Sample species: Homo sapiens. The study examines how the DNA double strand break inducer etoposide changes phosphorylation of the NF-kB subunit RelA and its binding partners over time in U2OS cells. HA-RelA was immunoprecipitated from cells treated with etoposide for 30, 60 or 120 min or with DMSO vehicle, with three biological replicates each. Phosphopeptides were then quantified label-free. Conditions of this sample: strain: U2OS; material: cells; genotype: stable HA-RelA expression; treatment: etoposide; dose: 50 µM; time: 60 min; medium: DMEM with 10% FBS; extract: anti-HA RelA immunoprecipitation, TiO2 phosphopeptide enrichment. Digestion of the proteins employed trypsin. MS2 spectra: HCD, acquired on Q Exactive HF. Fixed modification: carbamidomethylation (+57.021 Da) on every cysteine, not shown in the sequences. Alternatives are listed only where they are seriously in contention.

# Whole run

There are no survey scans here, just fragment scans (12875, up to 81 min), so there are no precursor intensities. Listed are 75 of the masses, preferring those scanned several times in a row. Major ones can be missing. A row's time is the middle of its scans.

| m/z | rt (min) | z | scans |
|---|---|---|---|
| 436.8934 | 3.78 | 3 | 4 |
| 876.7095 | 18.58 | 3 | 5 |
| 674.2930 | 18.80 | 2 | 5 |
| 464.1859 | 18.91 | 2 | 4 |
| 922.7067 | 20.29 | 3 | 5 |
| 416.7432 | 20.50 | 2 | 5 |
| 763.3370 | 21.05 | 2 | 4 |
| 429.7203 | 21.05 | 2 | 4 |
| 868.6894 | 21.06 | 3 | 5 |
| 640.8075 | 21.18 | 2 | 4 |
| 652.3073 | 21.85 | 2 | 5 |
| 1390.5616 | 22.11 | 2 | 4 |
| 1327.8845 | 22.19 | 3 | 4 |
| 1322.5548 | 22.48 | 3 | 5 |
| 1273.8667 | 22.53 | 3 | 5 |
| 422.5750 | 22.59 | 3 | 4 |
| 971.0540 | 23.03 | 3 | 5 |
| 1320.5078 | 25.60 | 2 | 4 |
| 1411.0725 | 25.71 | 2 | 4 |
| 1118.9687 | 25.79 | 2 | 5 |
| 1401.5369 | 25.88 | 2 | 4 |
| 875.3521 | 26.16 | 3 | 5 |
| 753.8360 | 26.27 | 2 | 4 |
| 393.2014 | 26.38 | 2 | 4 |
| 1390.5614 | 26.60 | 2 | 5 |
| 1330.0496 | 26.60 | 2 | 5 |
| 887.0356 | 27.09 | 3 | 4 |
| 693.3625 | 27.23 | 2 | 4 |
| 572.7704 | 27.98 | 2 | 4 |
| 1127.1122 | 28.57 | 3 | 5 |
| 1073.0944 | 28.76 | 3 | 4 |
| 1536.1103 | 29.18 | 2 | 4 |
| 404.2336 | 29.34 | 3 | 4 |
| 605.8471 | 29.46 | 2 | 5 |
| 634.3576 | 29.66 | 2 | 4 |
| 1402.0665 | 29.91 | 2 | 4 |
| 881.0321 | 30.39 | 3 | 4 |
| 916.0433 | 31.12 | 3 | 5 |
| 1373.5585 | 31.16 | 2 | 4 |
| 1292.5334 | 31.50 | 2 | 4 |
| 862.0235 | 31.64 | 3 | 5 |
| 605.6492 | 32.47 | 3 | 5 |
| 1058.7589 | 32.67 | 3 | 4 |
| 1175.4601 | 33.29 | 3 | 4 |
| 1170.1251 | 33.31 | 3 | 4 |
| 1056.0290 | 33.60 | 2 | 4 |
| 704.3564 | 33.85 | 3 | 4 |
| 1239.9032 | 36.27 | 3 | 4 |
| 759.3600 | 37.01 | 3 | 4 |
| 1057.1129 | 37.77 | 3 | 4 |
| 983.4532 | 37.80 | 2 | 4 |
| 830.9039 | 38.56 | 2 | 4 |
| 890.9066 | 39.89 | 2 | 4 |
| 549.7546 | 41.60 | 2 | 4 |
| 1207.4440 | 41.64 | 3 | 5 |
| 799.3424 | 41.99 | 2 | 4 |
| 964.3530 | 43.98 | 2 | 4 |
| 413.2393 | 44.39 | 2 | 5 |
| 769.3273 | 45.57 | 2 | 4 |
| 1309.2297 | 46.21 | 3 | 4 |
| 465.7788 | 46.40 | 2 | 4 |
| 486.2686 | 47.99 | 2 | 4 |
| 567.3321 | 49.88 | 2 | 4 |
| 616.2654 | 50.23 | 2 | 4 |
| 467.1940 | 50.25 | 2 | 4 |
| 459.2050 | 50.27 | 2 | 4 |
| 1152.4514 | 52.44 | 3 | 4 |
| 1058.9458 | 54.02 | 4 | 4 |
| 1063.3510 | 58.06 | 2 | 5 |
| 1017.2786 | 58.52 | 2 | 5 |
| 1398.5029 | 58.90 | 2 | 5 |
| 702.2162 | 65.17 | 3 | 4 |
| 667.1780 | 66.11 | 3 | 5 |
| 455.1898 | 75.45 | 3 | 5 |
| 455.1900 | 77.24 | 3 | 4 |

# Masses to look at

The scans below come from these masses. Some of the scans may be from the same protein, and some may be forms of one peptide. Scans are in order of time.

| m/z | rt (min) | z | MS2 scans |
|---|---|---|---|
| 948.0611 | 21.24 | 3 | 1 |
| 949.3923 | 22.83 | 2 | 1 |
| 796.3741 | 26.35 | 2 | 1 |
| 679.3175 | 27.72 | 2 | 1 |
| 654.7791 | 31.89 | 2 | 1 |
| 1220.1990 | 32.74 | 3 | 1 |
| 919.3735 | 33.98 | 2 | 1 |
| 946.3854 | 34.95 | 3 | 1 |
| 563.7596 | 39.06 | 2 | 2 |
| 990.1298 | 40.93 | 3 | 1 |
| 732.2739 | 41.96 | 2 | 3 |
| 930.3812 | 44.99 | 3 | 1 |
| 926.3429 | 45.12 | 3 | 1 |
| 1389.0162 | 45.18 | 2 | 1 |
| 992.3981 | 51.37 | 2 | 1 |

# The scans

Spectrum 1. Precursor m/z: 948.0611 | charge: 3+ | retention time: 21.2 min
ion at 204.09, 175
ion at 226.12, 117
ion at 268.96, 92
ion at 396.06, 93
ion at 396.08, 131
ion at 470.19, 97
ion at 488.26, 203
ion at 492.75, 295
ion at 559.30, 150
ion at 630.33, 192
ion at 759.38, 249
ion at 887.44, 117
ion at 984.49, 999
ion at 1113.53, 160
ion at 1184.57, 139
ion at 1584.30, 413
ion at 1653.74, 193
What each peak is:
| m/z | ion |
|---|---|
| 488.26 | y5 |
| 559.30 | y6 |
| 630.33 | y7 |
| 759.38 | y8 |
| 887.44 | y9 |
| 984.49 | y10 |
| 492.75 | y10^2 |
| 1113.53 | y11 |
| 1184.57 | y12 |
| 1653.74 | y16 |
| 226.12 | int. PQ |
| 470.19 | int. PDQE |
Hits:
1. TTES(+79.97)GSDSESKPDQEAEPQEAAGAQGR - 20%
2. TTESGS(+79.97)DSESKPDQEAEPQEAAGAQGR - 20%
3. TTESGSDS(+79.97)ESKPDQEAEPQEAAGAQGR - 20%
4. TTESGSDSES(+79.97)KPDQEAEPQEAAGAQGR - 10%
Too few site-determining ions to place the modification firmly.
Protein: Band 4.1-like protein 3 (EPB41L3, Q9Y2J2), if the peptide is right

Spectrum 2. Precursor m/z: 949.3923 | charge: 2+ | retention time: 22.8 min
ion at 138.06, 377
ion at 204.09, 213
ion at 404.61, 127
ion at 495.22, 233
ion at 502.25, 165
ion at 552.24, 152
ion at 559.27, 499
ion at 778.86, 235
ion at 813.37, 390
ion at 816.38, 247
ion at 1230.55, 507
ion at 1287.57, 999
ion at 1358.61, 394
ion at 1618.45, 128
What each peak is:
| m/z | ion |
|---|---|
| 502.25 | y4 |
| 559.27 | y5 |
| 816.38 | y8 |
| 1230.55 | y12 |
| 1287.57 | y13 |
| 1358.61 | y14 |
| 778.86 | y16^2 |
| 813.37 | y17-H3PO4^2 |
Hits:
1. SSS(+79.97)PTAGPSTEGAEGPEEK - 80%
2. SS(+79.97)SPTAGPSTEGAEGPEEK - 5%
Too few site-determining ions to place the modification firmly.
Protein: Lysine-specific demethylase 2B (KDM2B, Q8NHM5)

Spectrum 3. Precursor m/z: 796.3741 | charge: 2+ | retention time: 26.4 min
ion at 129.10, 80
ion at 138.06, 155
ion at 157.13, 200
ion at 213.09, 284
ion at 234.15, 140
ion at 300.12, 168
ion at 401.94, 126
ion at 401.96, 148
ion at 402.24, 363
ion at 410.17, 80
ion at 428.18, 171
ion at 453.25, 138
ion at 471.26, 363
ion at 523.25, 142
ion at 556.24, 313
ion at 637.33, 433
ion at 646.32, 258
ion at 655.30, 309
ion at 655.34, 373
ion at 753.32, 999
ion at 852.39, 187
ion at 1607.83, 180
What each peak is:
| m/z | ion |
|---|---|
| 234.15 | y2 |
| 402.24 | y4 |
| 753.32 | y7 |
| 852.39 | y8 |
| 129.10 | y1-H2O |
| 471.26 | y5-H3PO4 |
| 655.34 | y7-H3PO4 |
| 157.13 | a2 |
| 213.09 | int. PD |
| 300.12 | int. PDS |
| 428.18 | int. PDSQ |
| 453.25 | int. QQVP |
| 556.24 | int. PDSQQ |
| 655.30 | int. PDSQQV |
Hits:
1. ALPDSQQVPSS(+79.97)PASK - 85%
2. ALPDSQQVPS(+79.97)SPASK - 5%
Too few site-determining ions to place the modification firmly.
Protein: Regulator of G-protein signaling 12 (RGS12, O14924)

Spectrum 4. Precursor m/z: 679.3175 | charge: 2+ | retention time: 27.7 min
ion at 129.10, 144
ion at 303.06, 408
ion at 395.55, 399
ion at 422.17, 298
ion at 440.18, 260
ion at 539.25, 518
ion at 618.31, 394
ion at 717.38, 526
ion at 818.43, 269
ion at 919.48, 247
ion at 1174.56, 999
What each peak is:
| m/z | ion |
|---|---|
| 618.31 | y5 |
| 717.38 | y6 |
| 818.43 | y7 |
| 919.48 | y8 |
| 129.10 | y1-H2O |
Hits:
1. LS(+79.97)TGTTVEDVQK - 70%
2. LST(+79.97)GTTVEDVQK - 20%
Too few site-determining ions to place the modification firmly.
Protein: Pleckstrin homology-like domain family B member 2 (PHLDB2, Q86SQ0)

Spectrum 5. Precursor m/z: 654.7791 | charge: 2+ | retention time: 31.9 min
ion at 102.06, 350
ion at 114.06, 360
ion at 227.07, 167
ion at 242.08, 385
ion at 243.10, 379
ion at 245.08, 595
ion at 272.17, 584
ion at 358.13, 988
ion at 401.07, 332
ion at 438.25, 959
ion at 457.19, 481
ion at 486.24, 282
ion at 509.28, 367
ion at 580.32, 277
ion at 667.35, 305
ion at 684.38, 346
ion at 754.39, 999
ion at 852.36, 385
What each peak is:
| m/z | ion |
|---|---|
| 272.17 | y2 |
| 852.36 | y8 |
| 114.06 | b1 |
| 243.10 | b2 |
| 358.13 | b3 |
| 457.19 | b4 |
| 438.25 | y4-H3PO4 |
| 509.28 | y5-H3PO4 |
| 580.32 | y6-H3PO4 |
| 667.35 | y7-H3PO4 |
| 754.39 | y8-H3PO4 |
| 227.07 | int. ED-H2O |
| 245.08 | int. ED |
| 102.06 | immonium E |
Hits:
1. (+42.01)-AEDVSSAAPS(+79.97)PR - 99%
Protein: Telomeric repeat-binding factor 1 (TERF1, P54274)

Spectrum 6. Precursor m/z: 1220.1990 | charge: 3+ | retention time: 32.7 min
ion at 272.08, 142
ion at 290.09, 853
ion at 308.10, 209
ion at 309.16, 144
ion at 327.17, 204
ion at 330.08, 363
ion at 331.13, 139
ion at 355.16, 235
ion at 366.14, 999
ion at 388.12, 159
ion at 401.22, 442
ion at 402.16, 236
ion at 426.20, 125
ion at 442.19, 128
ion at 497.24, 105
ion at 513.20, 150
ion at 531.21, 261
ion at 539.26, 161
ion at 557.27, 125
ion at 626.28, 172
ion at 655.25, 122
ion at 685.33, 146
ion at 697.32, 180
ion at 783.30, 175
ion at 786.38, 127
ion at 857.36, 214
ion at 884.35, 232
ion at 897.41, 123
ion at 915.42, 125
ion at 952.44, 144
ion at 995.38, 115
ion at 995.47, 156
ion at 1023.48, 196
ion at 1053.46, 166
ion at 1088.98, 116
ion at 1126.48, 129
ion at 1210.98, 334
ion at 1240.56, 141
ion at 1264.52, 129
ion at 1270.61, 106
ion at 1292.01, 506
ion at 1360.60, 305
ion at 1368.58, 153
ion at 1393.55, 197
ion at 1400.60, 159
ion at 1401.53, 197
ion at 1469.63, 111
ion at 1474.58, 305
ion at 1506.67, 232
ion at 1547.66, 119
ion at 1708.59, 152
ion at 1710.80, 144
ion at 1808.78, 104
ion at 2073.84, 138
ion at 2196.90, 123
What each peak is:
| m/z | ion |
|---|---|
| 401.22 | y3 |
| 655.25 | y5 |
| 783.30 | y7 |
| 884.35 | y8 |
| 1126.48 | y10 |
| 1368.58 | y12 |
| 1469.63 | y13 |
| 1808.78 | y17 |
| 1053.46 | y20^2 |
| 1088.98 | y21^2 |
| 331.13 | b3 |
| 402.16 | b4 |
| 531.21 | b5 |
| 857.36 | b8 |
| 557.27 | y5-H3PO4 |
| 685.33 | y7-H3PO4 |
| 786.38 | y8-H3PO4 |
| 915.42 | y9-H3PO4 |
| 995.38 | y9-H2O |
| 1270.61 | y12-H3PO4 |
| 1710.80 | y17-H3PO4 |
| 513.20 | b5-H2O |
| 309.16 | int. PTQ-H2O |
| 327.17 | int. PTQ |
| 355.16 | int. QPE |
| 426.20 | int. QAEP |
| 497.24 | int. PEQAA |
| 626.28 | int. PEQAAE |
Hits:
1. DSQAEPTQPEQAAEAPAEGGPQTNQLETGASS(+79.97)PER - 75%
2. DSQAEPTQPEQAAEAPAEGGPQTNQLETGAS(+79.97)SPER - 15%
Too few site-determining ions to place the modification firmly.
Protein: Zinc finger and BTB domain-containing protein 20 (ZBTB20, Q9HC78)

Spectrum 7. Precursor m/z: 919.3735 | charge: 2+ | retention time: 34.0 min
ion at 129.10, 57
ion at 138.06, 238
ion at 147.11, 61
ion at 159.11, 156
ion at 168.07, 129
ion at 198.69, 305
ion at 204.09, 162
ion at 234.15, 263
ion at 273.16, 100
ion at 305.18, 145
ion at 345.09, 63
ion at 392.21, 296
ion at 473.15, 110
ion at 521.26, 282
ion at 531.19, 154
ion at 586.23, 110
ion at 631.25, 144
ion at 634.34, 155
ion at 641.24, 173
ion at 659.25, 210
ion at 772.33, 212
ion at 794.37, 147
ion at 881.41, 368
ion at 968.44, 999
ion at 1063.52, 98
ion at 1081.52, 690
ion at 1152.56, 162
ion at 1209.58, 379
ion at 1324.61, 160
What each peak is:
| m/z | ion |
|---|---|
| 147.11 | y1 |
| 234.15 | y2 |
| 305.18 | y3 |
| 392.21 | y4 |
| 521.26 | y5 |
| 634.34 | y6 |
| 794.37 | y7 |
| 881.41 | y8 |
| 968.44 | y9 |
| 1081.52 | y10 |
| 1152.56 | y11 |
| 1209.58 | y12 |
| 1324.61 | y13 |
| 129.10 | y1-H2O |
| 1063.52 | y10-H2O |
| 531.19 | b5-H3PO4 |
| 659.25 | b7-H3PO4 |
| 772.33 | b8-H3PO4 |
| 159.11 | a2 |
Hits:
1. SVS(+79.97)CDGALSSCIESASK - 65%
2. S(+79.97)VSCDGALSSCIESASK - 35%
Too few site-determining ions to place the modification firmly.
Protein: Rho GTPase-activating protein 11A (ARHGAP11A, Q6P4F7)

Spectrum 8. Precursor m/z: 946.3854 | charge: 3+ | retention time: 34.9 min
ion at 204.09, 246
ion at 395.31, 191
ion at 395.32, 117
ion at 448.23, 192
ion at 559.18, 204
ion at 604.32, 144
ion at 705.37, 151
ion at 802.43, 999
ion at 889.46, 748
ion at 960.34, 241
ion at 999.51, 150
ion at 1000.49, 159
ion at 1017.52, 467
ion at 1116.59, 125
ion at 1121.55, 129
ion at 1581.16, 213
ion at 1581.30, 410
What each peak is:
| m/z | ion |
|---|---|
| 448.23 | y3 |
| 604.32 | y5 |
| 705.37 | y6 |
| 802.43 | y7 |
| 889.46 | y8 |
| 1017.52 | y9 |
| 1116.59 | y10 |
| 999.51 | y9-H2O |
| 1000.49 | y9-NH3 |
| 559.18 | b6-H3PO4 |
| 960.34 | b10-H3PO4 |
Hits:
1. MGS(+79.97)DGESDQASGTSSDEVQSPTGVCLR - 50%
2. MGSDGES(+79.97)DQASGTSSDEVQSPTGVCLR - 15%
3. MGSDGESDQASGTSS(+79.97)DEVQSPTGVCLR - 5%
4. MGSDGESDQASGTS(+79.97)SDEVQSPTGVCLR - 5%
Too few site-determining ions to place the modification firmly.
Protein: Isoform 2 of Cyclin-dependent kinase 17 (CDK17, Q00537-2) (or a close relative), if the peptide is right

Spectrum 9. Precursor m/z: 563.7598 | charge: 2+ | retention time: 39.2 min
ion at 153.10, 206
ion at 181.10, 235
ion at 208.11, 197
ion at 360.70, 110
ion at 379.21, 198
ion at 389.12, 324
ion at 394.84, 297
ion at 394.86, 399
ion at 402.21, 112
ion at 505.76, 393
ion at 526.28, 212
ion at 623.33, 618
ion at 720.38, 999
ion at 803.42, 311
What each peak is:
| m/z | ion |
|---|---|
| 379.21 | y3 |
| 526.28 | y4 |
| 623.33 | y5 |
| 720.38 | y6 |
| 360.70 | y6^2 |
| 803.42 | y7-H3PO4 |
| 402.21 | y7-H3PO4^2 |
| 208.11 | b2-H2O |
| 389.12 | b3-H2O |
Hits:
1. QPT(+79.97)PPFFGR - 99%
Protein: RNA-binding protein 14 (RBM14, Q96PK6)

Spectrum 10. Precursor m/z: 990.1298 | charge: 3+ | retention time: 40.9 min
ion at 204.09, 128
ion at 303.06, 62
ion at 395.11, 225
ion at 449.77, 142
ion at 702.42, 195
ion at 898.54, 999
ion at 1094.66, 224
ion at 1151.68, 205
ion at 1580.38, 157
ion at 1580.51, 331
What each peak is:
| m/z | ion |
|---|---|
| 702.42 | y7 |
| 898.54 | y9 |
| 449.77 | y9^2 |
| 1094.66 | y11 |
| 1151.68 | y12 |
Hits:
1. TLENS(+79.97)PISSCDTSDTEGPVPVNSAAVLK - 30%
2. TLENSPISSCDTS(+79.97)DTEGPVPVNSAAVLK - 5%
3. TLENSPIS(+79.97)SCDTSDTEGPVPVNSAAVLK - 5%
4. TLENSPISS(+79.97)CDTSDTEGPVPVNSAAVLK - 5%
Too few site-determining ions to place the modification firmly.
Protein: Actin filament-associated protein 1 (AFAP1, Q8N556), if the peptide is right

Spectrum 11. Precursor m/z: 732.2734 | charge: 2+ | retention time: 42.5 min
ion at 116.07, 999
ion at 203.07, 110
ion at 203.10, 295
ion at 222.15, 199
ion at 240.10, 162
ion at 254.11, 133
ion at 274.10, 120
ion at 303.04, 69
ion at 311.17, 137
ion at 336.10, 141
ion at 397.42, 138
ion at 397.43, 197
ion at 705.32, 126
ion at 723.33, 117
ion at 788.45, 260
What each peak is:
| m/z | ion |
|---|---|
| 116.07 | y1 |
| 203.10 | y2 |
| 203.07 | b2 |
| 274.10 | b3 |
| 336.10 | int. S(+79.97)PA |
Hits:
1. SDASS(+79.97)PTIS(+79.97)PASSP - 45%
2. SDAS(+79.97)SPTIS(+79.97)PASSP - 10%
3. SDAS(+79.97)S(+79.97)PTISPASSP - 5%
4. SDASSPTIS(+79.97)PAS(+79.97)SP - 5%
Too few site-determining ions to place the modification firmly.
Protein: Krueppel-like factor 13 (KLF13, Q9Y2Y9), if the peptide is right

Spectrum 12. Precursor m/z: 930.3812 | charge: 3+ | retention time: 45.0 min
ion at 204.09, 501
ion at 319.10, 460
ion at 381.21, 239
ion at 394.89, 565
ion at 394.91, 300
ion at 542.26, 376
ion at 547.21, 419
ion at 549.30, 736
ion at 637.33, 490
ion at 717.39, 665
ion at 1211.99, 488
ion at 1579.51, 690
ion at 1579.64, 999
What each peak is:
| m/z | ion |
|---|---|
| 381.21 | y3 |
| 549.30 | y5 |
| 717.39 | y7 |
| 319.10 | b2 |
| 547.21 | b4 |
Hits:
1. (+42.01)-M(+15.99)EVEAVCGGAGEVEAQDS(+79.97)DPAPAFSK - 60%
Protein: Replication factor C subunit 2 (RFC2, P35250), if the peptide is right

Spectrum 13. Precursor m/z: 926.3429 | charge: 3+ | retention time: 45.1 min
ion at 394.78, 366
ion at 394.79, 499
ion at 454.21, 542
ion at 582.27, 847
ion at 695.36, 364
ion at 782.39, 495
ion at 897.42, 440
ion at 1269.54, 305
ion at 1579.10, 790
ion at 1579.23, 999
What each peak is:
| m/z | ion |
|---|---|
| 454.21 | y3 |
| 582.27 | y5 |
| 695.36 | y6 |
| 782.39 | y7 |
| 897.42 | y8 |
| 1269.54 | y11 |
Hits:
1. TES(+79.97)EEEEENAS(+79.97)LDEQDSLGACFK - 60%
2. T(+79.97)ESEEEEENAS(+79.97)LDEQDSLGACFK - 20%
3. T(+79.97)ES(+79.97)EEEEENASLDEQDSLGACFK - 10%
Too few site-determining ions to place the modification firmly.
Protein: Histone lysine demethylase PHF8 (PHF8, Q9UPP1)

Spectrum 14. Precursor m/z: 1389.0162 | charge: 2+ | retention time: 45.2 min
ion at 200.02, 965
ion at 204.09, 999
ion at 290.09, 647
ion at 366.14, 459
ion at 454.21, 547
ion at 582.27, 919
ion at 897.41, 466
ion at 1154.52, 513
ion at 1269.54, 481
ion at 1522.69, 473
What each peak is:
| m/z | ion |
|---|---|
| 454.21 | y3 |
| 582.27 | y5 |
| 897.41 | y8 |
| 1154.52 | y10 |
| 1269.54 | y11 |
| 1522.69 | y14-H3PO4 |
Hits:
1. TES(+79.97)EEEEENAS(+79.97)LDEQDSLGACFK - 50%
2. T(+79.97)ESEEEEENAS(+79.97)LDEQDSLGACFK - 35%
Too few site-determining ions to place the modification firmly.
Protein: Histone lysine demethylase PHF8 (PHF8, Q9UPP1)

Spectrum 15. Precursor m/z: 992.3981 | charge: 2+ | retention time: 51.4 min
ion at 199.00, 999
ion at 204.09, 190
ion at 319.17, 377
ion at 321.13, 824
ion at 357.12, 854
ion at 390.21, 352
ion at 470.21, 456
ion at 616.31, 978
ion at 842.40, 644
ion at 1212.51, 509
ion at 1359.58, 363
What each peak is:
| m/z | ion |
|---|---|
| 319.17 | y3 |
| 390.21 | y4 |
| 616.31 | y6 |
| 842.40 | y8 |
| 357.12 | b3 |
| 470.21 | b4 |
| 1212.51 | y12-H3PO4 |
| 1359.58 | y13-H3PO4 |
Hits:
1. (-17.03)-QMNLGFGDES(+79.97)PEPEASGR - 90%
Protein: Rho GTPase-activating protein 23 (ARHGAP23, Q9P227)

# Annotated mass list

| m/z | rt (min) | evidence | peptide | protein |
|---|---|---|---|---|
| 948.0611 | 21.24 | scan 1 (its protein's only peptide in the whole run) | TTES(+79.97)GSDSESKPDQEAEPQEAAGAQGR (only a guess) | EPB41L3, if the peptide is right (rests on one peptide) |
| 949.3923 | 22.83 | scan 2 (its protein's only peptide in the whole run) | SSS(+79.97)PTAGPSTEGAEGPEEK (site uncertain) | KDM2B (rests on one peptide) |
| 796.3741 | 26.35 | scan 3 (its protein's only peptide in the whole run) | ALPDSQQVPSS(+79.97)PASK (site uncertain) | RGS12 (rests on one peptide) |
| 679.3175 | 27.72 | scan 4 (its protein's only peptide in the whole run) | LS(+79.97)TGTTVEDVQK (site uncertain) | PHLDB2 (rests on one peptide) |
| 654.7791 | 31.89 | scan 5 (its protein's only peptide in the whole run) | (+42.01)-AEDVSSAAPS(+79.97)PR | TERF1 (rests on one peptide) |
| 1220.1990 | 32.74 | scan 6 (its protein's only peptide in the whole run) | DSQAEPTQPEQAAEAPAEGGPQTNQLETGASS(+79.97)PER (site uncertain) | ZBTB20 (rests on one peptide) |
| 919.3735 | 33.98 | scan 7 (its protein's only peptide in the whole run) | SVS(+79.97)CDGALSSCIESASK (site uncertain) | ARHGAP11A (rests on one peptide) |
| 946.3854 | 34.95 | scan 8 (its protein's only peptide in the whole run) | MGS(+79.97)DGESDQASGTSSDEVQSPTGVCLR (uncertain) | CDK17 (or a close relative), if the peptide is right (rests on one peptide) |
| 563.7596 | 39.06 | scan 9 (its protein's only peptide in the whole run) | QPT(+79.97)PPFFGR | RBM14 (rests on one peptide) |
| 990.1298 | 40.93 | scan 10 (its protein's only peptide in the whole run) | TLENS(+79.97)PISSCDTSDTEGPVPVNSAAVLK (only a guess) | AFAP1, if the peptide is right (rests on one peptide) |
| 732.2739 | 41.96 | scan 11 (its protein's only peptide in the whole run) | SDASS(+79.97)PTIS(+79.97)PASSP (only a guess) | KLF13, if the peptide is right (rests on one peptide) |
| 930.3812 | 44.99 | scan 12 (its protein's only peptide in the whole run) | (+42.01)-M(+15.99)EVEAVCGGAGEVEAQDS(+79.97)DPAPAFSK (uncertain) | RFC2, if the peptide is right (rests on one peptide) |
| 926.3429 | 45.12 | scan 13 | TES(+79.97)EEEEENAS(+79.97)LDEQDSLGACFK (site uncertain) | PHF8 |
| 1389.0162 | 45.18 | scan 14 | TES(+79.97)EEEEENAS(+79.97)LDEQDSLGACFK (site uncertain) | PHF8 |
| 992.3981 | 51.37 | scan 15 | (-17.03)-QMNLGFGDES(+79.97)PEPEASGR | ARHGAP23 |